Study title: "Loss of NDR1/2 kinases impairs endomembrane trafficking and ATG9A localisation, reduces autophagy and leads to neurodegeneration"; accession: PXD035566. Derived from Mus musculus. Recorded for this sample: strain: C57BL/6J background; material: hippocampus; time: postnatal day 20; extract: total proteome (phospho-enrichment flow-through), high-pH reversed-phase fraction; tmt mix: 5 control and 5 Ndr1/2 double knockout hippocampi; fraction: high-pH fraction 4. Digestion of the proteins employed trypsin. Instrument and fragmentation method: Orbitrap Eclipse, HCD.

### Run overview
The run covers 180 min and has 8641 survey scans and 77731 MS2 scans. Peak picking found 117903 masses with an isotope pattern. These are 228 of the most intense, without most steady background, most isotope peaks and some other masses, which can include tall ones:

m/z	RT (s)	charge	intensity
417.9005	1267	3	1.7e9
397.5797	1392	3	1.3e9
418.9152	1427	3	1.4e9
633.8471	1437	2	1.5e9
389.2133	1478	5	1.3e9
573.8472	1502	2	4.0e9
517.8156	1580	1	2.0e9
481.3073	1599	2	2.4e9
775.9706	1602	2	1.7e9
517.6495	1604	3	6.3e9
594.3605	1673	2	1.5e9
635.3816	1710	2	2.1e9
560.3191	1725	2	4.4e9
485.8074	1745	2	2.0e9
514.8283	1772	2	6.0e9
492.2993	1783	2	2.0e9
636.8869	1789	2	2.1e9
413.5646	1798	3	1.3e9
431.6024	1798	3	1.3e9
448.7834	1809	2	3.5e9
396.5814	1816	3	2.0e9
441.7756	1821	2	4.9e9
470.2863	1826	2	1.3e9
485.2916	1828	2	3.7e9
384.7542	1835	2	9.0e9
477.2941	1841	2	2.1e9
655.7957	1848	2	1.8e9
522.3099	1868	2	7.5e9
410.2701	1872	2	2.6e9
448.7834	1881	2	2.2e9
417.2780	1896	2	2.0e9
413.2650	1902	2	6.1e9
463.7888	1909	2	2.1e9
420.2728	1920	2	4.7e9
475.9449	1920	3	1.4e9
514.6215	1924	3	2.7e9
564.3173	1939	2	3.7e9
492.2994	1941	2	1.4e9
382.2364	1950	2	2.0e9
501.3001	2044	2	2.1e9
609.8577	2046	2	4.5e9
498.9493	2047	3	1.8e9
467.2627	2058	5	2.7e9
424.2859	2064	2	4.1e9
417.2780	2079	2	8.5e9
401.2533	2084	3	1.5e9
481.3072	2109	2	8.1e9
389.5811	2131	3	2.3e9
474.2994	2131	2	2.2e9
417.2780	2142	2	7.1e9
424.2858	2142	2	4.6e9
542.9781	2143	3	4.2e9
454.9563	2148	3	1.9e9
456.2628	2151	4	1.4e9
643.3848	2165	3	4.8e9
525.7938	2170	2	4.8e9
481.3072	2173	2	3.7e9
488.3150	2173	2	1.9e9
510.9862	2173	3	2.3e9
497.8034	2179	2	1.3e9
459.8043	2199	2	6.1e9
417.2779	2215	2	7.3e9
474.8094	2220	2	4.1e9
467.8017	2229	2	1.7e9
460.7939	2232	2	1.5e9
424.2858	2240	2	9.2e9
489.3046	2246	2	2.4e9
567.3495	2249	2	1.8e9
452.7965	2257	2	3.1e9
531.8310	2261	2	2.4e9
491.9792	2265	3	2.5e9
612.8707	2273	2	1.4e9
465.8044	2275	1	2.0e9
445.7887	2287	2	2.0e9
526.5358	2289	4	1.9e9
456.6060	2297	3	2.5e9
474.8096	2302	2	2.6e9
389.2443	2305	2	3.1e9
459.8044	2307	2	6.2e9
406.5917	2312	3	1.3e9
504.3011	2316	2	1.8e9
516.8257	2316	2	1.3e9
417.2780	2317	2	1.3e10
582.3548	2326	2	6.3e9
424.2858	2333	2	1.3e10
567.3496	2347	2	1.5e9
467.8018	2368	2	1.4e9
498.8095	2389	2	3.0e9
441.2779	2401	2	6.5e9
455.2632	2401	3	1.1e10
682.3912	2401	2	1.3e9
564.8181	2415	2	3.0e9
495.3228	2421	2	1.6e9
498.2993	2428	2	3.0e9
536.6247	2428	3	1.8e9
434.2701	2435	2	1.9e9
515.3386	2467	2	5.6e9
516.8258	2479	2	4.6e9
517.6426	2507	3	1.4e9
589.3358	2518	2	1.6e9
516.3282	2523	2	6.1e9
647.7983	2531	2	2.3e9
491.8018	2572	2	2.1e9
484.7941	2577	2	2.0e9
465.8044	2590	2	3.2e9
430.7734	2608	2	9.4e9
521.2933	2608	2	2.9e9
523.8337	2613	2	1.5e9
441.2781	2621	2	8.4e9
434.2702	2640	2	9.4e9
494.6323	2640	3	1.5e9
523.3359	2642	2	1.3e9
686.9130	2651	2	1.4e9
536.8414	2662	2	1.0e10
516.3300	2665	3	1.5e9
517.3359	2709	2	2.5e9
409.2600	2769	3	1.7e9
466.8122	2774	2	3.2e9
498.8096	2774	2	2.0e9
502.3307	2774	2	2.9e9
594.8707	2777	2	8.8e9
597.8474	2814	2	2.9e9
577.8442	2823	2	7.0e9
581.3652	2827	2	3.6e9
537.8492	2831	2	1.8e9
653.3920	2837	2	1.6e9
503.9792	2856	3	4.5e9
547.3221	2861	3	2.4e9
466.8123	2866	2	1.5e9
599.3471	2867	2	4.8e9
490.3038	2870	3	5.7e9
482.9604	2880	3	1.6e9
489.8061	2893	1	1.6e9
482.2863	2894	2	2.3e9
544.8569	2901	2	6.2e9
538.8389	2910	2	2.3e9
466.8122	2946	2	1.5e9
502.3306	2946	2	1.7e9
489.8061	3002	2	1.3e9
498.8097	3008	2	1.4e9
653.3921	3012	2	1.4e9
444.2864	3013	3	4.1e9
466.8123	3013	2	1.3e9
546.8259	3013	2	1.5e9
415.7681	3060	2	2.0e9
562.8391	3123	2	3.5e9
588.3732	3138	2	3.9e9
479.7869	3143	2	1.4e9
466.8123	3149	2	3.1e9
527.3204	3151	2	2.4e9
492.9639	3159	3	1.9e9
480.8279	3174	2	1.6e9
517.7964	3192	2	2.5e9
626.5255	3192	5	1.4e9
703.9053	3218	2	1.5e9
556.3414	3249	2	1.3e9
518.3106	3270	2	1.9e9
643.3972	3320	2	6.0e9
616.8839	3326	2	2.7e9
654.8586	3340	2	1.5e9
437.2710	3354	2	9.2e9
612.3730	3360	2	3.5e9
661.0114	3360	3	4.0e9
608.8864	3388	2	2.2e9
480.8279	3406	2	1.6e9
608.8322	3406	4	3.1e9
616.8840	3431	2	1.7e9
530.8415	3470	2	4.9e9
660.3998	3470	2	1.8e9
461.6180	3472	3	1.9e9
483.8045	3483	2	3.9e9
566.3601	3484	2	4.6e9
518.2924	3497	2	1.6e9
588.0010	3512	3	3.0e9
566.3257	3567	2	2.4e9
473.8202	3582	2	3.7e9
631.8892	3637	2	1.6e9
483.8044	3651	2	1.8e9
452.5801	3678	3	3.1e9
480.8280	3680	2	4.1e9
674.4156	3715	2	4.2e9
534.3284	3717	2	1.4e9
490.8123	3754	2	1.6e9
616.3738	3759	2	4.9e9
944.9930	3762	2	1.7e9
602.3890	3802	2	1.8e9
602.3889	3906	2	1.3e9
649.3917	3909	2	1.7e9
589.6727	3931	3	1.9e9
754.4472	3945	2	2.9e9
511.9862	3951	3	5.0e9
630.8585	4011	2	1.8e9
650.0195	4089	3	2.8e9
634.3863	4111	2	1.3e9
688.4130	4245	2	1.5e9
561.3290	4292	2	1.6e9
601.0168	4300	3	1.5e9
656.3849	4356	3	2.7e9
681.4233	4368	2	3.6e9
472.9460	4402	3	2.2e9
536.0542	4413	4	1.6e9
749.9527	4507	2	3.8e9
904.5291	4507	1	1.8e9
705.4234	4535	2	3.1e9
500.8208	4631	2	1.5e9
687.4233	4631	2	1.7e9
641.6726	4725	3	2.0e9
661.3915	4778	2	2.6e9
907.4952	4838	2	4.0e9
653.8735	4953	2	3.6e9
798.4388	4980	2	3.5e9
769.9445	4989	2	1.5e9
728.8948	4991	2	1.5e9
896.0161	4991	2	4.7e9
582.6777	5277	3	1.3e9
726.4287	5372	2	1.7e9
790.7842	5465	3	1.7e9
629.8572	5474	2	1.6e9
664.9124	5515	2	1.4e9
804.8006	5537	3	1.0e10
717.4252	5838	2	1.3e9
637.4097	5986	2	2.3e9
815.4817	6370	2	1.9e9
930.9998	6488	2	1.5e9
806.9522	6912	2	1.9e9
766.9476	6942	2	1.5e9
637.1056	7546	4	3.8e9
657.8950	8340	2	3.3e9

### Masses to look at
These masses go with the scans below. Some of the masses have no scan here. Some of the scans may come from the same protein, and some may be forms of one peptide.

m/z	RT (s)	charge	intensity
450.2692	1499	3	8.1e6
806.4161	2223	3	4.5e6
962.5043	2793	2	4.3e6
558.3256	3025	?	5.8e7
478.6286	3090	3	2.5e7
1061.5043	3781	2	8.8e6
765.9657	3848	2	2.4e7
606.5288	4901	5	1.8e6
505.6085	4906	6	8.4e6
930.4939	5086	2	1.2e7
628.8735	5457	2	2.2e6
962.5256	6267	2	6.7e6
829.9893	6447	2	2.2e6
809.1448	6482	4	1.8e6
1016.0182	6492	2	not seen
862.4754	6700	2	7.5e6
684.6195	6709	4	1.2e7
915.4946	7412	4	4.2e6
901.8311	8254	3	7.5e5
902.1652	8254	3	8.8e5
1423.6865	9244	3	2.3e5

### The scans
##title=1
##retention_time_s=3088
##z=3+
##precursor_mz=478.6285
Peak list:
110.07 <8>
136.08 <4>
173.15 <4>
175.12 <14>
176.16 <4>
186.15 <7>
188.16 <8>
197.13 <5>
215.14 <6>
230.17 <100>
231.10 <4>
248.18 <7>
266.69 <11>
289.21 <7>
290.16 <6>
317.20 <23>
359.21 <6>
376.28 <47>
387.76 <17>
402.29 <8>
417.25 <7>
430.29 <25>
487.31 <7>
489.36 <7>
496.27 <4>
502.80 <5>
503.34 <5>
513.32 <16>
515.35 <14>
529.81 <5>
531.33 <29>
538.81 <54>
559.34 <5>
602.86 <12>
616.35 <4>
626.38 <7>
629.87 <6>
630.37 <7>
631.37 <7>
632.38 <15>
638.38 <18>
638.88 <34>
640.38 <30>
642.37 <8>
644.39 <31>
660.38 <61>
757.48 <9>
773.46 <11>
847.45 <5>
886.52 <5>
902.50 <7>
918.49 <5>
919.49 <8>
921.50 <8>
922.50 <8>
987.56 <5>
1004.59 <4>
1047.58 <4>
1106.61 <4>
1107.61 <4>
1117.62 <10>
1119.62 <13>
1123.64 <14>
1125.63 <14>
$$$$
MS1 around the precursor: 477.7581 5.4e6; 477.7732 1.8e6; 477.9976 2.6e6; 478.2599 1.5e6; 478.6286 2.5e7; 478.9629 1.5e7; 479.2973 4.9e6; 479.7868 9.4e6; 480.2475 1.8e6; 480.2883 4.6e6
Fragment matches: 376.28 = y1 +K[TMT6plex]; 266.69 = y2²⁺ +R; 387.76 = y4²⁺ +IE; 1004.59 = y6 +TE; 502.80 = y6²⁺; 559.34 = y7²⁺ +L; 317.20 = b1 +[TMT6plex]-S; 430.29 = b2 +L; 531.33 = b3 +T; 660.38 = b4 +E; 773.46 = b5 +I; 902.50 = b6 +E; 529.81 = b7²⁺ +R; 515.35 = y2-NH3; 644.39 = y3-NH3; 757.48 = y4-NH3; 886.52 = y5-NH3; 987.56 = y6-NH3; 513.32 = b3-H2O; 642.37 = b4-H2O; 289.21 = a1; 402.29 = a2; 503.34 = a3; 632.38 = a4; 197.13 = internal LT-H2O; 215.14 = internal LT; 231.10 = internal TE; 230.17 = intact tag
Putative IDs:
* [TMT6plex]-SLTEIERK[TMT6plex] | 0.99
Protein: Huntingtin-interacting protein 1 (Hip1, Q8VD75)

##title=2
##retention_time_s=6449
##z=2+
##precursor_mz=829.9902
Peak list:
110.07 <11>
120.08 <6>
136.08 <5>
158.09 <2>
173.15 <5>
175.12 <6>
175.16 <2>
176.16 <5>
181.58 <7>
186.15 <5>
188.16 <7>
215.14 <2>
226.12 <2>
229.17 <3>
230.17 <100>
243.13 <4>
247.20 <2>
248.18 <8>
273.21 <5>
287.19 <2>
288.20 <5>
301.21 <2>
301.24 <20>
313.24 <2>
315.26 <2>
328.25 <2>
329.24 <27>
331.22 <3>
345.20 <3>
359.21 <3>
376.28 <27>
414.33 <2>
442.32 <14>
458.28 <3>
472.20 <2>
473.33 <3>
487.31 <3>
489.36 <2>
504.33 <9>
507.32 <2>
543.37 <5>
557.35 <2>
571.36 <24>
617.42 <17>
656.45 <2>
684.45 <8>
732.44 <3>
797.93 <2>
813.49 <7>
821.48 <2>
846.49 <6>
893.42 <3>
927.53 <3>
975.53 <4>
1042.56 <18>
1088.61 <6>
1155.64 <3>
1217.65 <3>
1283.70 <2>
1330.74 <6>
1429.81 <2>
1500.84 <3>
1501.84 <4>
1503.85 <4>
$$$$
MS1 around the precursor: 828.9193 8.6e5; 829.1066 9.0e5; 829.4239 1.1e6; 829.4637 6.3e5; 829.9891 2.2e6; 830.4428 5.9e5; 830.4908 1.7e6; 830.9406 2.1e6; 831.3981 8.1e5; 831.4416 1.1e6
Fragment matches: 376.28 = y1 +K[TMT6plex]; 504.33 = y2 +Q; 617.42 = y3 +L; 732.44 = y4 +D; 846.49 = y5 +N; 975.53 = y6 +E; 1088.61 = y7 +L; 1217.65 = y8 +E; 1330.74 = y9 +L; 329.24 = b1 +[TMT6plex]-V; 442.32 = b2 +L; 571.36 = b3 +E; 684.45 = b4 +L; 813.49 = b5 +E; 927.53 = b6 +N; 1042.56 = b7 +D; 1155.64 = b8 +L; 1283.70 = b9 +Q; 487.31 = y2-NH3; 301.24 = a1; 414.33 = a2; 543.37 = a3; 656.45 = a4; 821.48 = precursor-NH3²⁺; 215.14 = internal LE-CO; 243.13 = internal LE; 472.20 = internal LEND; 230.17 = intact tag
Putative IDs:
* [TMT6plex]-VLELENDLQK[TMT6plex] | 0.99
Protein: Huntingtin-interacting protein 1 (Hip1, Q8VD75)

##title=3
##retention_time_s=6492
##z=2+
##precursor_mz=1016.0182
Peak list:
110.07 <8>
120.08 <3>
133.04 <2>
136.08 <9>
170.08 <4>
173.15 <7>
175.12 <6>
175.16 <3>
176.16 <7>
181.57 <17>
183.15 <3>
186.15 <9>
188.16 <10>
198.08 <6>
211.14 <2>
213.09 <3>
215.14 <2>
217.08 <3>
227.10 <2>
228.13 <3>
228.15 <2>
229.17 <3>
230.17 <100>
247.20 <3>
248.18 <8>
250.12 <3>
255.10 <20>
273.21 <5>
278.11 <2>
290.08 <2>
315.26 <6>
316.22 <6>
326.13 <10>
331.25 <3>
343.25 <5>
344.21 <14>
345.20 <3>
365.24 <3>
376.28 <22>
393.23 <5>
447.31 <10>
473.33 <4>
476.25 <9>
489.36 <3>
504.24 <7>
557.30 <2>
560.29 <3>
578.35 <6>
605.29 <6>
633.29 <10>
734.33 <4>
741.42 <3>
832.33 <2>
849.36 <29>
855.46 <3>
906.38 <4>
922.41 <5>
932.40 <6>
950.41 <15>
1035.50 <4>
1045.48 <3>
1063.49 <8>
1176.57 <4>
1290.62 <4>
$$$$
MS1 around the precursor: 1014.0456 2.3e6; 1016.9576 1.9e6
Fragment matches: 376.28 = y1 +K[TMT6plex]; 447.31 = y2 +A; 578.35 = y3 +M; 741.42 = y4 +Y; 855.46 = y5 +N; 344.21 = b1 +[TMT6plex]-N; 504.24 = b2 +C[Carbamidomethyl]; 633.29 = b3 +E; 734.33 = b4 +T; 849.36 = b5 +D; 950.41 = b6 +T; 1063.49 = b7 +L; 1176.57 = b8 +I; 1290.62 = b9 +N; 832.33 = b5-NH3; 932.40 = b6-H2O; 1045.48 = b7-H2O; 316.22 = a1; 476.25 = a2; 605.29 = a3; 922.41 = a6; 1035.50 = a7; 133.04 = imm. C(cam); 136.08 = imm. Y; 230.17 = intact tag
Putative IDs:
* [TMT6plex]-NC[Carbamidomethyl]ETDTLINYMAK[TMT6plex] | 0.99
Protein: SEC24 homolog C, COPII coat complex component (Sec24c, G3X972)

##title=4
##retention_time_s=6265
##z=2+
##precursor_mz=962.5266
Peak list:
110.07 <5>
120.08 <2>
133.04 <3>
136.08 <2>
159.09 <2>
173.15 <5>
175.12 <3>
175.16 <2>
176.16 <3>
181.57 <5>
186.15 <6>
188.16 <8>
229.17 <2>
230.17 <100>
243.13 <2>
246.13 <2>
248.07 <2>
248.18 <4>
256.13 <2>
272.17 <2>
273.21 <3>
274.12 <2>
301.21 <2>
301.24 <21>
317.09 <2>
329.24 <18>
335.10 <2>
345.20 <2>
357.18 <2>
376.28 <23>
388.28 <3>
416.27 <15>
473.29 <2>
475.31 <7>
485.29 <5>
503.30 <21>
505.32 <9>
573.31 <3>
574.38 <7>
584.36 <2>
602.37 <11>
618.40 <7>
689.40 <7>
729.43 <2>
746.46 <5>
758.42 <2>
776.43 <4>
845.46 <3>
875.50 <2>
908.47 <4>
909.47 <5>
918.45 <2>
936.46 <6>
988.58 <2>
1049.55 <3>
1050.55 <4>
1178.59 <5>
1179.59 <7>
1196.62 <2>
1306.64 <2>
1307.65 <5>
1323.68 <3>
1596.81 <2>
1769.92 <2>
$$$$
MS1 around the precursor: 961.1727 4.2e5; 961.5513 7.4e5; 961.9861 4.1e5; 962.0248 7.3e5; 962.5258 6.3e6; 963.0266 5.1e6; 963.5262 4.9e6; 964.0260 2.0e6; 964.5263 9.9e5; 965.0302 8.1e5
Fragment matches: 376.28 = y1 +K[TMT6plex]; 505.32 = y2 +E; 618.40 = y3 +L; 746.46 = y4 +Q; 875.50 = y5 +E; 988.58 = y6 +L; 329.24 = b1 +[TMT6plex]-V; 416.27 = b2 +S; 503.30 = b3 +S; 602.37 = b4 +V; 689.40 = b5 +S; 776.43 = b6 +S; 936.46 = b7 +C[Carbamidomethyl]; 1049.55 = b8 +L; 1178.59 = b9 +E; 1306.64 = b10 +Q; 729.43 = y4-NH3; 485.29 = b3-H2O; 584.36 = b4-H2O; 758.42 = b6-H2O; 918.45 = b7-H2O; 301.24 = a1; 388.28 = a2; 475.31 = a3; 574.38 = a4; 908.47 = a7; 243.13 = internal LE; 246.13 = internal C[Carbamidomethyl]L-CO; 248.07 = internal SC[Carbamidomethyl]; 274.12 = internal C[Carbamidomethyl]L; 317.09 = internal SSC[Carbamidomethyl]-H2O; 335.10 = internal SSC[Carbamidomethyl]; 133.04 = imm. C(cam); 230.17 = intact tag; 909.47 = a7 13C; 1050.55 = b8 13C; 1179.59 = b9 13C
Putative IDs:
* [TMT6plex]-VSSVSSC[Carbamidomethyl]LEQLEK[TMT6plex] | 0.99
Protein: Huntingtin-interacting protein 1 (Hip1, Q8VD75)

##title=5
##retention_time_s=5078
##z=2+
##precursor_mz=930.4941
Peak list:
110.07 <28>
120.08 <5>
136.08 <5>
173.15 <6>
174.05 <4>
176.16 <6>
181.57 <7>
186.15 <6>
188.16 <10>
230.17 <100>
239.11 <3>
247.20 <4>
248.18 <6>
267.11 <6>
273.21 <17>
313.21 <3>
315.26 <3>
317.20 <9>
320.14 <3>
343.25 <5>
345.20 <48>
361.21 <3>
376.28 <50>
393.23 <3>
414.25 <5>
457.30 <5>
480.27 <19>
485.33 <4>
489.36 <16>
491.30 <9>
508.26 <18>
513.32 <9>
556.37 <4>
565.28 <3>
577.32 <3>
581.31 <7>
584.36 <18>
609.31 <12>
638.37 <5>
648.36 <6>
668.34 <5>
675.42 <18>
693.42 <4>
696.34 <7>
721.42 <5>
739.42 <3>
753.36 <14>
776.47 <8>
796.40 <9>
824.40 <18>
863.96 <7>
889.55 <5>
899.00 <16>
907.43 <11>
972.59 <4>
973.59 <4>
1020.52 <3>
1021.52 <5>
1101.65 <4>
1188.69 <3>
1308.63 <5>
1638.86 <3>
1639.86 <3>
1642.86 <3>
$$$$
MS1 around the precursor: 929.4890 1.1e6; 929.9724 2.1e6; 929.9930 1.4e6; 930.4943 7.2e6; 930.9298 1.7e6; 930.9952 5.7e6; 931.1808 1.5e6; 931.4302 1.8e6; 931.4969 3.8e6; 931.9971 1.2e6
Fragment matches: 376.28 = y1 +K[TMT6plex]; 489.36 = y2 +L; 675.42 = y4 +GE; 776.47 = y5 +T; 889.55 = y6 +L; 345.20 = b1 +[TMT6plex]-D; 508.26 = b2 +Y; 609.31 = b3 +T; 696.34 = b4 +S; 753.36 = b5 +G; 824.40 = b6 +A; 972.59 = y7-CH4SO; 907.43 = b7-CH4SO; 1020.52 = b8-CH4SO; 317.20 = a1; 480.27 = a2; 581.31 = a3; 668.34 = a4; 796.40 = a6; 136.08 = imm. Y; 230.17 = intact tag; 973.59 = y7-CH4SO 13C
Putative IDs:
* [TMT6plex]-DYTSGAM[Oxidation]LTGELK[TMT6plex] | 0.99
Protein: Tryptophan--tRNA ligase, cytoplasmic (Wars1, P32921)

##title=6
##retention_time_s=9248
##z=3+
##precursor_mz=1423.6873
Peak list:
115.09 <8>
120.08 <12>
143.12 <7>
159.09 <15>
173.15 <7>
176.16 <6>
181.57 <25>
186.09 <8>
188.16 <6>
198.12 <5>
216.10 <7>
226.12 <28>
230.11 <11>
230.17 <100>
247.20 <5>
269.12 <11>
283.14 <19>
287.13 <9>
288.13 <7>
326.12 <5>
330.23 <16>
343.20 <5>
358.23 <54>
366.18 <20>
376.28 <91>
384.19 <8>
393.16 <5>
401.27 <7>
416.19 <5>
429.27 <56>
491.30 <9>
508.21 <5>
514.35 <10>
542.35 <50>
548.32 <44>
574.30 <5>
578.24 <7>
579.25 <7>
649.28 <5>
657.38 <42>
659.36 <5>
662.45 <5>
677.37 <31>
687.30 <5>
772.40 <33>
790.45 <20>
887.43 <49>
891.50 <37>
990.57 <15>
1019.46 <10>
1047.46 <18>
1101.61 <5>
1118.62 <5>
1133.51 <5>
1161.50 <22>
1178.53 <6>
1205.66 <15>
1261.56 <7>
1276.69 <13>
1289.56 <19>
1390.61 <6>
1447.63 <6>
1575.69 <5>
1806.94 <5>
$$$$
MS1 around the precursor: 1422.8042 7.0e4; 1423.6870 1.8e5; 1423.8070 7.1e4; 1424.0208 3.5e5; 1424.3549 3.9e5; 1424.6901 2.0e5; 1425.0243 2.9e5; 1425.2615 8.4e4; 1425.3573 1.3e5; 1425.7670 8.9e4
Fragment matches: 376.28 = y1 +K[TMT6plex]; 491.30 = y2 +D; 548.32 = y3 +G; 677.37 = y4 +E; 790.45 = y5 +L; 891.50 = y6 +T; 990.57 = y7 +V; 1118.62 = y8 +Q; 1205.66 = y9 +S; 1276.69 = y10 +A; 1806.94 = y15; 358.23 = b1 +[TMT6plex]-Q; 429.27 = b2 +A; 542.35 = b3 +I; 657.38 = b4 +D; 772.40 = b5 +D; 887.43 = b6 +D; 1047.46 = b7 +C[Carbamidomethyl]; 1161.50 = b8 +N; 1289.56 = b9 +Q; 1390.61 = b10 +T; 1447.63 = b11 +G; 1575.69 = b12 +Q; 659.36 = y4-H2O; 1101.61 = y8-NH3; 330.23 = a1; 401.27 = a2; 514.35 = a3; 1019.46 = a7; 1133.51 = a8; 1261.56 = a9; 186.09 = internal GQ; 198.12 = internal PQ-CO; 216.10 = internal SQ; 226.12 = internal PQ; 230.11 = internal QT; 269.12 = internal QTG-H2O; 283.14 = internal PQG; 287.13 = internal QTG; 343.20 = internal TAGL; 384.19 = internal PQGT; 120.08 = imm. F; 159.09 = imm. W; 230.17 = intact tag
Putative IDs:
* [TMT6plex]-QAIDDDC[Carbamidomethyl]NQTGQMTAGLLDWPQGTFASQVTLEGDK[TMT6plex] | 0.99
Protein: Electron transfer flavoprotein subunit beta (Etfb, Q9DCW4)

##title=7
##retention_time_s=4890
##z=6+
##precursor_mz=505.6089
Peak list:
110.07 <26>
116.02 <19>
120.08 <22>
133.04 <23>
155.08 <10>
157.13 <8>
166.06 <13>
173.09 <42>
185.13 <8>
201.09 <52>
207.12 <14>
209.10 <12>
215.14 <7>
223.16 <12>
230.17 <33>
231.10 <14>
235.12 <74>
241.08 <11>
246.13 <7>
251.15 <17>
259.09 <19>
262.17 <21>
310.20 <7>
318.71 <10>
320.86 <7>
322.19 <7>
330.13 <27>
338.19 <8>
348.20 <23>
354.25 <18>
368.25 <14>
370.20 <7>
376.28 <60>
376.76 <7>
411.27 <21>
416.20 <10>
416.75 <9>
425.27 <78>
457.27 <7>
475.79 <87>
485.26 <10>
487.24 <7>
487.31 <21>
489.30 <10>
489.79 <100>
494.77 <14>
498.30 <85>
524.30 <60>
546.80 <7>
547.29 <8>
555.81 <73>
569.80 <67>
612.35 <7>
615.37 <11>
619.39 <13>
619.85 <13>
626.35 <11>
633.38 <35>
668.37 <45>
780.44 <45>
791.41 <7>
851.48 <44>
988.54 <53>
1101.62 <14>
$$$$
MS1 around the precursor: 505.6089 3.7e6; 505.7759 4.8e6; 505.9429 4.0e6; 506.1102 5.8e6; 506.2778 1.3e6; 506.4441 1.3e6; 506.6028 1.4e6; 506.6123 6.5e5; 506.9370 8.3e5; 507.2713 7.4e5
Fragment matches: 376.28 = y1 +K[TMT6plex]; 633.38 = y3 +EQ; 780.44 = y4 +F; 851.48 = y5 +A; 988.54 = y6 +H; 494.77 = y6²⁺; 1101.62 = y7 +I; 619.85 = y8²⁺ +H; 668.37 = y9²⁺ +P; 262.17 = b2²⁺ +[TMT6plex]-HR; 318.71 = b3²⁺ +L; 368.25 = b4²⁺ +V; 425.27 = b5²⁺ +N; 489.79 = b6²⁺ +E; 569.80 = b7²⁺ +C[Carbamidomethyl]; 626.35 = b8²⁺ +L; 487.31 = y2-NH3; 615.37 = y3-H2O; 619.39 = b3-NH3; 310.20 = b3-NH3²⁺; 416.75 = b5-NH3²⁺; 157.13 = internal LA-CO; 173.09 = internal AE-CO; 185.13 = internal LA; 201.09 = internal AE; 207.12 = internal PH-CO; 209.10 = internal HA; 223.16 = internal HI-CO; 231.10 = internal EE-CO; 235.12 = internal PH; 241.08 = internal EE-H2O; 251.15 = internal HI; 259.09 = internal EE; 322.19 = internal IHA; 330.13 = internal AEE; 348.20 = internal LPH; 485.26 = internal PHIH; 110.07 = imm. H; 120.08 = imm. F; 133.04 = imm. C(cam); 230.17 = intact tag
Putative IDs:
* [TMT6plex]-HRLVNEC[Carbamidomethyl]LAEELPHIHAFEQK[TMT6plex] | 0.99
Protein: BolA-like protein 2 (Bola2, Q8BGS2)

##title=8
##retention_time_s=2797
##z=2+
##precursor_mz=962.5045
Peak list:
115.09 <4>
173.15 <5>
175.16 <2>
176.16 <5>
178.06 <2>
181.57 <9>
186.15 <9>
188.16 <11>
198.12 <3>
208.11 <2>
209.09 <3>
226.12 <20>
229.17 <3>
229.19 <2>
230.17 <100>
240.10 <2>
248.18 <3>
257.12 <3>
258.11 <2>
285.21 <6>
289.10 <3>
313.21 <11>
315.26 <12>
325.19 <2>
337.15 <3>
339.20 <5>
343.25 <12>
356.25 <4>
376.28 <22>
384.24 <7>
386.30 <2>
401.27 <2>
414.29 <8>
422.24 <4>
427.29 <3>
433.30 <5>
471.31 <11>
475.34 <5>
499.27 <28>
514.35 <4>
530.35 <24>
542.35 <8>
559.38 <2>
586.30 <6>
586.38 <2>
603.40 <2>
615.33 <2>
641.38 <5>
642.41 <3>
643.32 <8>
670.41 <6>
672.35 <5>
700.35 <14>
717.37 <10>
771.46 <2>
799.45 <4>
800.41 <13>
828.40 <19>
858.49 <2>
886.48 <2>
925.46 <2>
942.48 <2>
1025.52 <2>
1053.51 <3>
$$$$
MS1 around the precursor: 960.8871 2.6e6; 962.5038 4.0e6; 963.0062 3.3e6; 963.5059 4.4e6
Fragment matches: 376.28 = y1 +K[TMT6plex]; 475.34 = y2 +V; 603.40 = y3 +Q; 343.25 = b1 +[TMT6plex]-L; 414.29 = b2 +A; 471.31 = b3 +G; 542.35 = b4 +A; 670.41 = b5 +Q; 799.45 = b6 +E; 886.48 = b7 +S; 586.38 = y3-NH3; 315.26 = a1; 386.30 = a2; 514.35 = a4; 642.41 = a5; 771.46 = a6; 858.49 = a7; 230.17 = intact tag
Putative IDs:
* [TMT6plex]-LAGAQESM[Oxidation]C[Carbamidomethyl]QQVK[TMT6plex] | 0.99
Protein: Huntingtin-interacting protein 1 (Hip1, Q8VD75)

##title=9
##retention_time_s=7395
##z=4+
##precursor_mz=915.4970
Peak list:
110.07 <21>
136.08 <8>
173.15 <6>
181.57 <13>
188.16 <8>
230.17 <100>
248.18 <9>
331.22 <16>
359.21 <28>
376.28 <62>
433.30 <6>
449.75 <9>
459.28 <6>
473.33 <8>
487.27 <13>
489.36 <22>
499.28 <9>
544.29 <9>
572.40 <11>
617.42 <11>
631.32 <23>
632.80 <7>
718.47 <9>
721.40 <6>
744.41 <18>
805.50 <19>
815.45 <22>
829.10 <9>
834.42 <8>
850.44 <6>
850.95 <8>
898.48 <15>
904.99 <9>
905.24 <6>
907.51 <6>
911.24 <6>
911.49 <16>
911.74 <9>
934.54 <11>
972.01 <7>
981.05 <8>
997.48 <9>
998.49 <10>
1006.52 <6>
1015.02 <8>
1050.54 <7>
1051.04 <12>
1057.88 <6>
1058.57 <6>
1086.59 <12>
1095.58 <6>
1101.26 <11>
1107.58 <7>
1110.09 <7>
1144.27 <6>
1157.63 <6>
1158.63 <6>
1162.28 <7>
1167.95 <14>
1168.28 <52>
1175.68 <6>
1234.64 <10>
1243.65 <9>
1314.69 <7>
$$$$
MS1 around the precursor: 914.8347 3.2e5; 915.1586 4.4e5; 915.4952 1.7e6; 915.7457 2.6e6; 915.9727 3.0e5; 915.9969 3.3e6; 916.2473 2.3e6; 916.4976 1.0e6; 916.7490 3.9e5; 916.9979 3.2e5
Fragment matches: 376.28 = y1 +K[TMT6plex]; 489.36 = y2 +I; 617.42 = y3 +Q; 718.47 = y4 +T; 805.50 = y5 +S; 934.54 = y6 +E; 1175.68 = y8 +QL; 359.21 = b1 +[TMT6plex]-E; 487.27 = b2 +Q; 544.29 = b3 +G; 631.32 = b4 +S; 744.41 = b5 +L; 815.45 = b6 +A; 1086.59 = b9 +TVA; 1157.63 = b10 +A; 721.40 = b12²⁺ +QR; 850.44 = b14²⁺ +EE; 1015.02 = b17²⁺ +ELS; 1050.54 = b18²⁺ +A; 907.51 = y14-NH3²⁺; 898.48 = b7-H2O; 331.22 = a1; 459.28 = a2; 911.24 = precursor-NH3⁴⁺; 230.17 = intact tag; 850.95 = b14²⁺ 13C; 911.49 = precursor-NH3⁴⁺ 13C; 911.74 = precursor-NH3⁴⁺ 13C2; 1051.04 = b18²⁺ 13C; 1158.63 = b10 13C
Putative IDs:
* [TMT6plex]-EQGSLATVAAQREEELSALRDQLESTQIK[TMT6plex] | 0.99
Protein: Huntingtin-interacting protein 1 (Hip1, Q8VD75)

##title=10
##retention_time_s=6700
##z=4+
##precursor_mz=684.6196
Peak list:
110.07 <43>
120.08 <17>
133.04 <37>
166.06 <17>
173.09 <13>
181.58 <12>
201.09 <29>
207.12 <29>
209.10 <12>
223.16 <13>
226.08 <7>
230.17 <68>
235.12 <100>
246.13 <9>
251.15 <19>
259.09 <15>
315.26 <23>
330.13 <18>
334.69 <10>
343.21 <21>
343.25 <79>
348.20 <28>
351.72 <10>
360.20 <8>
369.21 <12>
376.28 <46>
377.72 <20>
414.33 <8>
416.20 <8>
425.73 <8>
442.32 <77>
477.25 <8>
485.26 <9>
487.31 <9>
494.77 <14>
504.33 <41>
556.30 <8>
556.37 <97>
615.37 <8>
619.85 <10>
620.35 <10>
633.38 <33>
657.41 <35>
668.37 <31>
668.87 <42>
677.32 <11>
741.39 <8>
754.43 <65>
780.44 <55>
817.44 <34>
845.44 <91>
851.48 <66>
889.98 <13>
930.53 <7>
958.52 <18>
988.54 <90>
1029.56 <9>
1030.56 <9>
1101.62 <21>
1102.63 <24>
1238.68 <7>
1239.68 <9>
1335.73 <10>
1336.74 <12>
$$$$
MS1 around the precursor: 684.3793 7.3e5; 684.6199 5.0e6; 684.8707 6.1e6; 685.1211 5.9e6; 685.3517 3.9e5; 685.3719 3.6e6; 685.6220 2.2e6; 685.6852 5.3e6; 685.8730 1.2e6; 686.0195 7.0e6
Relative to scan 7, this peptide measures about 293.16 Da lighter. Shared peaks include that scan's y3, y4, y5, y6, y6²⁺, y7, y8²⁺ and y9²⁺.
Fragment matches: 376.28 = y1 +K[TMT6plex]; 504.33 = y2 +Q; 633.38 = y3 +E; 780.44 = y4 +F; 851.48 = y5 +A; 988.54 = y6 +H; 494.77 = y6²⁺; 1101.62 = y7 +I; 1238.68 = y8 +H; 619.85 = y8²⁺; 1335.73 = y9 +P; 668.37 = y9²⁺; 343.25 = b1 +[TMT6plex]-L; 442.32 = b2 +V; 556.37 = b3 +N; 845.44 = b5 +EC[Carbamidomethyl]; 958.52 = b6 +L; 1029.56 = b7 +A; 487.31 = y2-NH3; 615.37 = y3-H2O; 315.26 = a1; 414.33 = a2; 817.44 = a5; 930.53 = a6; 173.09 = internal AE-CO; 201.09 = internal AE; 207.12 = internal PH-CO; 209.10 = internal HA; 223.16 = internal HI-CO; 235.12 = internal PH; 251.15 = internal HI; 259.09 = internal EE; 330.13 = internal AEE; 348.20 = internal LPH; 477.25 = internal ELPH; 485.26 = internal PHIH; 556.30 = internal PHIHA; 110.07 = imm. H; 120.08 = imm. F; 133.04 = imm. C(cam); 230.17 = intact tag; 620.35 = y8²⁺ 13C; 668.87 = y9²⁺ 13C; 1030.56 = b7 13C; 1102.63 = y7 13C; 1239.68 = y8 13C; 1336.74 = y9 13C
Putative IDs:
* [TMT6plex]-LVNEC[Carbamidomethyl]LAEELPHIHAFEQK[TMT6plex] | 0.99
Protein: BolA-like protein 2 (Bola2, Q8BGS2)

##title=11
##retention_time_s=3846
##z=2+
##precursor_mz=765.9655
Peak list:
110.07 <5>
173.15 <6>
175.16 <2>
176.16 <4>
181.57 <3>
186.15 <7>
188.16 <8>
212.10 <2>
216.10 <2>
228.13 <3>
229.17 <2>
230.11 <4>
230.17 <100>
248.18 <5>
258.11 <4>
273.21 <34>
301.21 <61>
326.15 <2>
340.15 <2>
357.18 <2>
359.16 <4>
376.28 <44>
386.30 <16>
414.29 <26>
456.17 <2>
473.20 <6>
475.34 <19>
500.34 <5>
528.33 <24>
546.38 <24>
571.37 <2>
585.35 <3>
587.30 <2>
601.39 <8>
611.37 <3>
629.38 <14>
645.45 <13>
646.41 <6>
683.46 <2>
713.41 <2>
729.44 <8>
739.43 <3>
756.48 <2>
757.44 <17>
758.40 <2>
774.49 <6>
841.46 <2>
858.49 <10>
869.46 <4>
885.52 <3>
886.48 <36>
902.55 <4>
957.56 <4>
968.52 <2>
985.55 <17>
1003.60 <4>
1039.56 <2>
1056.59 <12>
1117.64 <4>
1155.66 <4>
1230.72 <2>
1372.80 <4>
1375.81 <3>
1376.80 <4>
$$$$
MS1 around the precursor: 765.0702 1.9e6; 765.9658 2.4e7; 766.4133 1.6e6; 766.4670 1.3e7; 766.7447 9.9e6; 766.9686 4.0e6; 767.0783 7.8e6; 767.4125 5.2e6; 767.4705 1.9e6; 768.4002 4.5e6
Fragment matches: 376.28 = y1 +K[TMT6plex]; 475.34 = y2 +V; 546.38 = y3 +A; 645.45 = y4 +V; 774.49 = y5 +E; 902.55 = y6 +Q; 1003.60 = y7 +T; 1117.64 = y8 +N; 1230.72 = y9 +I; 301.21 = b1 +[TMT6plex]-A; 414.29 = b2 +I; 528.33 = b3 +N; 629.38 = b4 +T; 757.44 = b5 +Q; 886.48 = b6 +E; 985.55 = b7 +V; 1056.59 = b8 +A; 1155.66 = b9 +V; 756.48 = y5-H2O; 885.52 = y6-NH3; 611.37 = b4-H2O; 739.43 = b5-H2O; 869.46 = b6-NH3; 968.52 = b7-NH3; 1039.56 = b8-NH3; 273.21 = a1; 386.30 = a2; 500.34 = a3; 601.39 = a4; 729.44 = a5; 858.49 = a6; 957.56 = a7; 212.10 = internal TQ-H2O; 216.10 = internal NT; 228.13 = internal IN; 230.11 = internal TQ; 258.11 = internal QE; 357.18 = internal QEV; 359.16 = internal TQE; 473.20 = internal NTQE; 230.17 = intact tag
Putative IDs:
* [TMT6plex]-AINTQEVAVK[TMT6plex] | 0.99
Protein: Huntingtin-interacting protein 1 (Hip1, Q8VD75)

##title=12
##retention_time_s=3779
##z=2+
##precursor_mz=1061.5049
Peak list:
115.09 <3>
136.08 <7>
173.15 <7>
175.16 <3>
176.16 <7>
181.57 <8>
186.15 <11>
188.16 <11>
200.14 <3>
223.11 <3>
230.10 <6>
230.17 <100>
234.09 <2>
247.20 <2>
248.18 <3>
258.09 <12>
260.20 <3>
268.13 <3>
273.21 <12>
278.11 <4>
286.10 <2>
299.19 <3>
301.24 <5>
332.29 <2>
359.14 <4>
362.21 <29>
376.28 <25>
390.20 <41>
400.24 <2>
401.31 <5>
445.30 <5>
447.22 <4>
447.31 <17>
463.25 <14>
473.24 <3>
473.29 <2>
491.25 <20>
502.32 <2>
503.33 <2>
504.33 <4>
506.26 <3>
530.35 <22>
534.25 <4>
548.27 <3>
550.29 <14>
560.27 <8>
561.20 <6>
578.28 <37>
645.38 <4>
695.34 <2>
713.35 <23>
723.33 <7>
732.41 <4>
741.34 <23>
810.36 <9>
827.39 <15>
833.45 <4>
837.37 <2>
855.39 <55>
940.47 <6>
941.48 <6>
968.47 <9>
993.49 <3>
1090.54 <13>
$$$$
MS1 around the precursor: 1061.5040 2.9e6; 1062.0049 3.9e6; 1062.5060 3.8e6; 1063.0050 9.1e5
Fragment matches: 376.28 = y1 +K[TMT6plex]; 447.31 = y2 +A; 390.20 = b1 +[TMT6plex]-C[Carbamidomethyl]; 491.25 = b2 +T; 578.28 = b3 +S; 741.34 = b4 +Y; 855.39 = b5 +N; 968.47 = b6 +I; 530.35 = y3-CH4SO; 645.38 = y4-CH4SO; 732.41 = y5-CH4SO; 833.45 = y6-CH4SO; 993.49 = y7-CH4SO; 1090.54 = y8-CH4SO; 473.24 = b2-H2O; 560.27 = b3-H2O; 723.33 = b4-H2O; 837.37 = b5-H2O; 362.21 = a1; 463.25 = a2; 550.29 = a3; 713.35 = a4; 827.39 = a5; 940.47 = a6; 230.10 = internal PC[Carbamidomethyl]-CO; 258.09 = internal PC[Carbamidomethyl]; 278.11 = internal YN; 359.14 = internal PC[Carbamidomethyl]T; 561.20 = internal PC[Carbamidomethyl]TSD; 136.08 = imm. Y; 230.17 = intact tag; 941.48 = a6 13C
Putative IDs:
* [TMT6plex]-C[Carbamidomethyl]TSYNIPC[Carbamidomethyl]TSDM[Oxidation]AK[TMT6plex] | 0.99
Protein: SEC24 homolog C, COPII coat complex component (Sec24c, G3X972)

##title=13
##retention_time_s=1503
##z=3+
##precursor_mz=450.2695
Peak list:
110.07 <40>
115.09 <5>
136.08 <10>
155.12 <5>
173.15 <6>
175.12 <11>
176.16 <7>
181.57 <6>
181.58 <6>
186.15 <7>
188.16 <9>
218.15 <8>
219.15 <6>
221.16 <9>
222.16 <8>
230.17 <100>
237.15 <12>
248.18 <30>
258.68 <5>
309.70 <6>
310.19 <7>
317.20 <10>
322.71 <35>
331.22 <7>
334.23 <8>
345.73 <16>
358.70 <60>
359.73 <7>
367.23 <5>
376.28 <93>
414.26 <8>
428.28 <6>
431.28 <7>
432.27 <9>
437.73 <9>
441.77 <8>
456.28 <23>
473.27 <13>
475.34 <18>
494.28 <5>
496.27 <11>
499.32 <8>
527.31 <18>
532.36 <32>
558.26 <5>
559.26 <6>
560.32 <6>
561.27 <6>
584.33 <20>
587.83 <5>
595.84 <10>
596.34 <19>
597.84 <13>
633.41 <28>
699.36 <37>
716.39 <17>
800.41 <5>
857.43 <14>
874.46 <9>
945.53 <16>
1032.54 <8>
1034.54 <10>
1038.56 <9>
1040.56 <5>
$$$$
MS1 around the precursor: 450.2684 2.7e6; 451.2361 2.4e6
Fragment matches: 376.28 = y1 +K[TMT6plex]; 475.34 = y2 +V; 532.36 = y3 +G; 633.41 = y4 +T; 317.20 = b1 +[TMT6plex]-S; 237.15 = b2²⁺ +R; 716.39 = b5 +AGD; 358.70 = b5²⁺; 874.46 = b7 +TG; 437.73 = b7²⁺; 456.28 = b2-NH3; 527.31 = b3-NH3; 584.33 = b4-NH3; 699.36 = b5-NH3; 800.41 = b6-NH3; 857.43 = b7-NH3; 230.17 = intact tag
Putative IDs:
* [TMT6plex]-SRAGDTGVK[TMT6plex] | 0.99
Protein: Huntingtin-interacting protein 1 (Hip1, Q8VD75)

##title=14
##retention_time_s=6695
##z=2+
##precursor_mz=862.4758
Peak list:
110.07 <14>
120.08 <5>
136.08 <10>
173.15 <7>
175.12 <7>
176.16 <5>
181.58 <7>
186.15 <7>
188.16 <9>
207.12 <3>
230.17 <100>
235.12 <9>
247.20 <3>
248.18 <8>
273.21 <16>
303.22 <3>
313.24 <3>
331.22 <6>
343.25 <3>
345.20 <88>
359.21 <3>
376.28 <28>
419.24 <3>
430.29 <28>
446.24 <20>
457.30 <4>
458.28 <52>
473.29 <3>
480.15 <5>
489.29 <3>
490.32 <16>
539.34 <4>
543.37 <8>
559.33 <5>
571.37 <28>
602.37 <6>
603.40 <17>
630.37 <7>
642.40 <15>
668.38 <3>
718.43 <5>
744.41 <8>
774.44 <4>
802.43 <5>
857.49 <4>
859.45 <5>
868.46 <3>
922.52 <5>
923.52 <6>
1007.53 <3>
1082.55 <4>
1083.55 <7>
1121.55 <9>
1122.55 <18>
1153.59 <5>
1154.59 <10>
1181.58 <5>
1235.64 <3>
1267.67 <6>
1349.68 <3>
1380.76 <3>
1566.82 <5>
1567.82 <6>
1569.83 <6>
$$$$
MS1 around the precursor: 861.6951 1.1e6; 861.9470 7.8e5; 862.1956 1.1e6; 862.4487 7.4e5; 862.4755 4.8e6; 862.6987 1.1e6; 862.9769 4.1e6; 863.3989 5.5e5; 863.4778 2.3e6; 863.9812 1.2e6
Fragment matches: 376.28 = y1 +K[TMT6plex]; 490.32 = y2 +N; 603.40 = y3 +I; 718.43 = y4 +D; 922.52 = y6 +GF; 1082.55 = y7 +C[Carbamidomethyl]; 1153.59 = y8 +A; 345.20 = b1 +[TMT6plex]-D; 458.28 = b2 +I; 571.37 = b3 +I; 642.40 = b4 +A; 802.43 = b5 +C[Carbamidomethyl]; 859.45 = b6 +G; 1121.55 = b8 +FD; 473.29 = y2-NH3; 430.29 = a2; 543.37 = a3; 774.44 = a5; 480.15 = internal C[Carbamidomethyl]GFD; 120.08 = imm. F; 230.17 = intact tag; 923.52 = y6 13C
Putative IDs:
* [TMT6plex]-DIIAC[Carbamidomethyl]GFDINK[TMT6plex] | 0.99
Protein: Tryptophan--tRNA ligase, cytoplasmic (Wars1, P32921)

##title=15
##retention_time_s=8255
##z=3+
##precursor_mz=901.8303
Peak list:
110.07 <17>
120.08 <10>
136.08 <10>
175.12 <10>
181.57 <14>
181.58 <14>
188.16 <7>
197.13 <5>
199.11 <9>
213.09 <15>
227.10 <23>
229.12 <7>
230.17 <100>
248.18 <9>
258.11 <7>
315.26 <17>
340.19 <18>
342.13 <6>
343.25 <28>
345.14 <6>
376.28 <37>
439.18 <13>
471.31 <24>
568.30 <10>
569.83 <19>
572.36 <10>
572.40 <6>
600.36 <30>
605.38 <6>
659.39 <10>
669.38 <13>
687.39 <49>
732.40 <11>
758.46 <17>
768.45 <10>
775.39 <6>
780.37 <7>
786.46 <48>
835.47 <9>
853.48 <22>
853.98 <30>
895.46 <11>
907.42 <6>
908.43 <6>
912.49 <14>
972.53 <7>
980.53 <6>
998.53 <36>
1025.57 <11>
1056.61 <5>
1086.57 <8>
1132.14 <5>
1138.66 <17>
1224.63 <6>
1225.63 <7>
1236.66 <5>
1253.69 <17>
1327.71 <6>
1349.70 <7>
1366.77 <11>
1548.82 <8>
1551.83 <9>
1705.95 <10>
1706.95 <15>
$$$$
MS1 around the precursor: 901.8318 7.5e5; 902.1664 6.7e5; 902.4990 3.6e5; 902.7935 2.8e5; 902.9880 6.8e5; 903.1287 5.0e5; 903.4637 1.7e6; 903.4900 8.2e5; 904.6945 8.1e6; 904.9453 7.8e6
Fragment matches: 376.28 = y1 +K[TMT6plex]; 912.49 = y5; 1025.57 = y6 +I; 1138.66 = y7 +L; 569.83 = y7²⁺; 1253.69 = y8 +D; 1366.77 = y9 +I; 1705.95 = y12 +PEL; 853.48 = y12²⁺; 343.25 = b1 +[TMT6plex]-L; 471.31 = b2 +Q; 600.36 = b3 +E; 687.39 = b4 +S; 786.46 = b5 +V; 998.53 = b7 +PD; 1224.63 = b9 +PE; 732.40 = y4-NH3; 895.46 = y5-NH3; 1236.66 = y8-NH3; 669.38 = b4-H2O; 768.45 = b5-H2O; 980.53 = b7-H2O; 315.26 = a1; 572.36 = a3; 659.39 = a4; 758.46 = a5; 197.13 = internal VP; 199.11 = internal PE-CO; 213.09 = internal PD; 227.10 = internal PE; 229.12 = internal ID; 258.11 = internal QE; 340.19 = internal PEL; 342.13 = internal DPE; 345.14 = internal QES; 439.18 = internal PDPE; 568.30 = internal PELID; 136.08 = imm. Y; 230.17 = intact tag; 853.98 = y12²⁺ 13C; 1225.63 = b9 13C; 1706.95 = y12 13C
Putative IDs:
* [TMT6plex]-LQESVPDPELIDLIYC[Carbamidomethyl]GRK[TMT6plex] | 0.99
Protein: Ubiquitin-like protein 7 (Ubl7, Q91W67)

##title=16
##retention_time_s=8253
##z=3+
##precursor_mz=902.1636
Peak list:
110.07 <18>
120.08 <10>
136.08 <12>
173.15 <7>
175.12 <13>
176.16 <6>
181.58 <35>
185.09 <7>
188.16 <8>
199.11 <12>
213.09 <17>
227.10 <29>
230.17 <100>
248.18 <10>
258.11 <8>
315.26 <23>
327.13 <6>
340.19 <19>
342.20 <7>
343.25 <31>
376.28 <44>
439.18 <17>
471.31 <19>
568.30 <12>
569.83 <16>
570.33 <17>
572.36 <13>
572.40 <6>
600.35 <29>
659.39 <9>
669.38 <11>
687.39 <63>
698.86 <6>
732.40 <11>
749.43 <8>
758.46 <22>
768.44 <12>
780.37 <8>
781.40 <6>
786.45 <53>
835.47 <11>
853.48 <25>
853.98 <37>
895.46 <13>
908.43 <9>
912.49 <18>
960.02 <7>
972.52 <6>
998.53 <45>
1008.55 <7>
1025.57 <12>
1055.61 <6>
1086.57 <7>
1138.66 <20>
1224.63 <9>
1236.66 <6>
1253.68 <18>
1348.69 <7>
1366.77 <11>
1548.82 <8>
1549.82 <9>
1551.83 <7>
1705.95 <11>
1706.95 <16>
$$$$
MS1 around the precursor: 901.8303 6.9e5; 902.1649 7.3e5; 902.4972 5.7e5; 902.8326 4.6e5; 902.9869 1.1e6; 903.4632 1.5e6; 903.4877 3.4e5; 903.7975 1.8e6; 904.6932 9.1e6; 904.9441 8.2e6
Fragment matches: 376.28 = y1 +K[TMT6plex]; 749.43 = y4 +C[Carbamidomethyl]GR; 912.49 = y5 +Y; 1025.57 = y6 +I; 1138.66 = y7 +L; 569.83 = y7²⁺; 1253.68 = y8 +D; 1366.77 = y9 +I; 1705.95 = y12 +PEL; 853.48 = y12²⁺; 343.25 = b1 +[TMT6plex]-L; 471.31 = b2 +Q; 600.35 = b3 +E; 687.39 = b4 +S; 786.45 = b5 +V; 998.53 = b7 +PD; 1224.63 = b9 +PE; 732.40 = y4-NH3; 895.46 = y5-NH3; 1008.55 = y6-NH3; 1236.66 = y8-NH3; 669.38 = b4-H2O; 768.44 = b5-H2O; 315.26 = a1; 572.36 = a3; 659.39 = a4; 758.46 = a5; 185.09 = internal PD-CO; 199.11 = internal PE-CO; 213.09 = internal PD; 227.10 = internal PE; 258.11 = internal QE; 340.19 = internal PEL; 342.20 = internal LID; 439.18 = internal PDPE; 568.30 = internal PELID; 136.08 = imm. Y; 230.17 = intact tag; 570.33 = y7²⁺ 13C; 853.98 = y12²⁺ 13C; 1706.95 = y12 13C
Putative IDs:
* [TMT6plex]-LQESVPDPELIDLIYC[Carbamidomethyl]GRK[TMT6plex] at M+1 | 0.99
Protein: Ubiquitin-like protein 7 (Ubl7, Q91W67)

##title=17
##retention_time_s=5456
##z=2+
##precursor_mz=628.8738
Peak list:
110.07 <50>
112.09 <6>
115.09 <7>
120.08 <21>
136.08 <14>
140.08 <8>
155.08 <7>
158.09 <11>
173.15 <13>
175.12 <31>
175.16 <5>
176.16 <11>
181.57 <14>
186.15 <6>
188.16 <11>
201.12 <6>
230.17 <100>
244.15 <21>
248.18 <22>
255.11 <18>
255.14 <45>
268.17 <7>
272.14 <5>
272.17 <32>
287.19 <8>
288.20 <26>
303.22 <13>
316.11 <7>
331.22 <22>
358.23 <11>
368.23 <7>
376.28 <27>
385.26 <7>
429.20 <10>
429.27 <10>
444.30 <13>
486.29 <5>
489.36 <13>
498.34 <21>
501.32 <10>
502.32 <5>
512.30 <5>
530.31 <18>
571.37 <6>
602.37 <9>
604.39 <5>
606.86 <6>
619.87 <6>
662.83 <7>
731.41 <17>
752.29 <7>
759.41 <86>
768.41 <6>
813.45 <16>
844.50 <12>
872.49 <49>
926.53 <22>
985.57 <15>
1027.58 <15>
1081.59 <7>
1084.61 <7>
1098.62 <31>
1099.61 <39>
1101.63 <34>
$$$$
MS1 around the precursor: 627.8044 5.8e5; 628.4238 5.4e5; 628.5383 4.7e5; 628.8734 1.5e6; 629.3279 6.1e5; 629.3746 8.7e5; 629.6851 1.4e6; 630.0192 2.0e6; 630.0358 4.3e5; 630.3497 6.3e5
Fragment matches: 175.12 = y1 +R; 272.17 = y2 +P; 385.26 = y3 +L; 498.34 = y4 +L; 813.45 = y7 +GEE; 926.53 = y8 +L; 331.22 = b1 +[TMT6plex]-T; 444.30 = b2 +L; 501.32 = b3 +G; 759.41 = b5 +EE; 872.49 = b6 +L; 985.57 = b7 +L; 158.09 = y1-NH3; 255.14 = y2-NH3; 368.23 = y3-NH3; 303.22 = a1; 731.41 = a5; 844.50 = a6; 619.87 = precursor-H2O²⁺; 316.11 = internal GEE; 429.20 = internal LGEE; 112.09 = imm. R-NH3; 230.17 = intact tag
Putative IDs:
* [TMT6plex]-TLGEELLPR | 0.99
Protein: Huntingtin-interacting protein 1 (Hip1, Q8VD75)

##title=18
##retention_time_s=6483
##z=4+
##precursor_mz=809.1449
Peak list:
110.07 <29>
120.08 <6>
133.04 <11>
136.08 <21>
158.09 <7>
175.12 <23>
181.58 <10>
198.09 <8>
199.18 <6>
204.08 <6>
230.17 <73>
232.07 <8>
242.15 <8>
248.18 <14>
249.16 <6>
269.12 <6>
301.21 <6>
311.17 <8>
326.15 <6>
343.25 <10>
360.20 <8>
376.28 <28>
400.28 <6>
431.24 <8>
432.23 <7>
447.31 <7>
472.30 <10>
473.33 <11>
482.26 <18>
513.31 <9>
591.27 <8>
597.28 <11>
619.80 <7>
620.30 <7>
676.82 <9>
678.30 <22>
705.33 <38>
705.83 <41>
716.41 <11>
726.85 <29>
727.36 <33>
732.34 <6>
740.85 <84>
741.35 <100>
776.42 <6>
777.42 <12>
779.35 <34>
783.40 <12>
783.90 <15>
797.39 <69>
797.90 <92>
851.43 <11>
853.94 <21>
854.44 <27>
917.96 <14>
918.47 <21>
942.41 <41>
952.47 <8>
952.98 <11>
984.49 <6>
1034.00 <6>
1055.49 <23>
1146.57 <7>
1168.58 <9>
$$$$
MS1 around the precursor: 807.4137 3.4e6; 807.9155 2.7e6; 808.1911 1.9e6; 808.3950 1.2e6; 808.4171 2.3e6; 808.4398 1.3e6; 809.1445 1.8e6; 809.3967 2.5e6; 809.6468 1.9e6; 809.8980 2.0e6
Fragment matches: 175.12 = y1 +R; 360.20 = y3 +GQ; 431.24 = y4 +A; 591.27 = y5 +C[Carbamidomethyl]; 678.30 = y6 +S; 779.35 = y7 +T; 942.41 = y8 +Y; 1055.49 = y9 +L; 1168.58 = y10 +L; 482.26 = b2 +[TMT6plex]-HD; 597.28 = b3 +D; 619.80 = b8²⁺; 676.82 = b9²⁺ +N; 705.33 = b10²⁺ +G; 740.85 = b11²⁺ +A; 797.39 = b12²⁺ +L; 853.94 = b13²⁺ +L; 917.96 = b14²⁺ +Q; 1146.57 = b18²⁺; 158.09 = y1-NH3; 732.34 = b11-NH3²⁺; 204.08 = internal C[Carbamidomethyl]A-CO; 232.07 = internal C[Carbamidomethyl]A; 242.15 = internal LQ; 110.07 = imm. H; 133.04 = imm. C(cam); 136.08 = imm. Y; 230.17 = intact tag; 620.30 = b8²⁺ 13C; 705.83 = b10²⁺ 13C; 741.35 = b11²⁺ 13C; 797.90 = b12²⁺ 13C; 854.44 = b13²⁺ 13C; 918.47 = b14²⁺ 13C
Putative IDs:
* [TMT6plex]-HDDRLNEENGALLQC[Carbamidomethyl]ALLYTSC[Carbamidomethyl]AGQR | 0.99
Protein: SEC24 homolog C, COPII coat complex component (Sec24c, G3X972)

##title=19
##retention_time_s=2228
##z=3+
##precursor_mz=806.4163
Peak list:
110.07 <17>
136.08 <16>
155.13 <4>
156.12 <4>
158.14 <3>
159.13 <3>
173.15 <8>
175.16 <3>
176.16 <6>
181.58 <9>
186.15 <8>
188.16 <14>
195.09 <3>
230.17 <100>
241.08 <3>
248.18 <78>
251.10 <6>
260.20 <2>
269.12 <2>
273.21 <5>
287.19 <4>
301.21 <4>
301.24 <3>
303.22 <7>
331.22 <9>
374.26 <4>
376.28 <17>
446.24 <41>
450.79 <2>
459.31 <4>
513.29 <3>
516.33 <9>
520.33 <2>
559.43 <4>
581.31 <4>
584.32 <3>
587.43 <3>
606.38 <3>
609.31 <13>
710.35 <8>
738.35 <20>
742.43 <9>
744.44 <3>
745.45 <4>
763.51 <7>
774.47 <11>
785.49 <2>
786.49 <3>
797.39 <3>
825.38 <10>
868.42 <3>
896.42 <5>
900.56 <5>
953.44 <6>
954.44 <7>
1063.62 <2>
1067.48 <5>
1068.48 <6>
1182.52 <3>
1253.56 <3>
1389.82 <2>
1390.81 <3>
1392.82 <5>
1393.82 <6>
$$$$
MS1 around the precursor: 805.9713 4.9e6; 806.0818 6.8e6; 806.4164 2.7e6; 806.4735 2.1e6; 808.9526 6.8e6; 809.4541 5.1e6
Fragment matches: -
Putative IDs: no reliable match

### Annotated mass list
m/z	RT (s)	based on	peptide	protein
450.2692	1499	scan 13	[TMT6plex]-SRAGDTGVK[TMT6plex]	Hip1
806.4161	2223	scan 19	no label	-
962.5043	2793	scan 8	[TMT6plex]-LAGAQESM[Oxidation]C[Carbamidomethyl]QQVK[TMT6plex]	Hip1
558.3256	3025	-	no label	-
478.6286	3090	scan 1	[TMT6plex]-SLTEIERK[TMT6plex]	Hip1
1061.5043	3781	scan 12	[TMT6plex]-C[Carbamidomethyl]TSYNIPC[Carbamidomethyl]TSDM[Oxidation]AK[TMT6plex]	Sec24c
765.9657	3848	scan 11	[TMT6plex]-AINTQEVAVK[TMT6plex]	Hip1
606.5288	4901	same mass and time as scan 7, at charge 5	[TMT6plex]-HRLVNEC[Carbamidomethyl]LAEELPHIHAFEQK[TMT6plex]	Bola2
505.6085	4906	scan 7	[TMT6plex]-HRLVNEC[Carbamidomethyl]LAEELPHIHAFEQK[TMT6plex]	Bola2
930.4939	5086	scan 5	[TMT6plex]-DYTSGAM[Oxidation]LTGELK[TMT6plex]	Wars1
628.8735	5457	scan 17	[TMT6plex]-TLGEELLPR	Hip1
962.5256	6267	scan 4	[TMT6plex]-VSSVSSC[Carbamidomethyl]LEQLEK[TMT6plex]	Hip1
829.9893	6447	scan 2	[TMT6plex]-VLELENDLQK[TMT6plex]	Hip1
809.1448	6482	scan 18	[TMT6plex]-HDDRLNEENGALLQC[Carbamidomethyl]ALLYTSC[Carbamidomethyl]AGQR	Sec24c
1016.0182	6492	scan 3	[TMT6plex]-NC[Carbamidomethyl]ETDTLINYMAK[TMT6plex]	Sec24c
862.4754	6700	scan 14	[TMT6plex]-DIIAC[Carbamidomethyl]GFDINK[TMT6plex]	Wars1
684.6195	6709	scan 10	[TMT6plex]-LVNEC[Carbamidomethyl]LAEELPHIHAFEQK[TMT6plex]	Bola2
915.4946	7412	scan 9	[TMT6plex]-EQGSLATVAAQREEELSALRDQLESTQIK[TMT6plex]	Hip1
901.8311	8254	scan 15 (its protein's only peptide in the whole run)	[TMT6plex]-LQESVPDPELIDLIYC[Carbamidomethyl]GRK[TMT6plex]	Ubl7 (rests on one peptide)
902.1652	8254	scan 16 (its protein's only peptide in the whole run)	[TMT6plex]-LQESVPDPELIDLIYC[Carbamidomethyl]GRK[TMT6plex] at M+1	Ubl7 (rests on one peptide)
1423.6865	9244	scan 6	[TMT6plex]-QAIDDDC[Carbamidomethyl]NQTGQMTAGLLDWPQGTFASQVTLEGDK[TMT6plex]	Etfb

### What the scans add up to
- Scans 1, 2, 4, 8, 9, 11, 13 and 17: 8 peptides of Huntingtin-interacting protein 1 (Hip1, Q8VD75). These scans cover residues 47-56, 453-460, 568-609, 653-665, 754-762, 800-808 and 979-988 of its 1029 residues.
- Scans 3, 12 and 18: 3 peptides of SEC24 homolog C, COPII coat complex component (Sec24c, G3X972). These scans cover residues 378-391, 797-822 and 843-855 of its 1096 residues.
- Scans 5 and 14: 2 peptides of Tryptophan--tRNA ligase, cytoplasmic (Wars1, P32921). These scans cover residues 225-235 and 423-435 of its 481 residues.
- Scans 7 and 10: 2 peptides of BolA-like protein 2 (Bola2, Q8BGS2). These scans cover residues 53-73 of its 86 residues.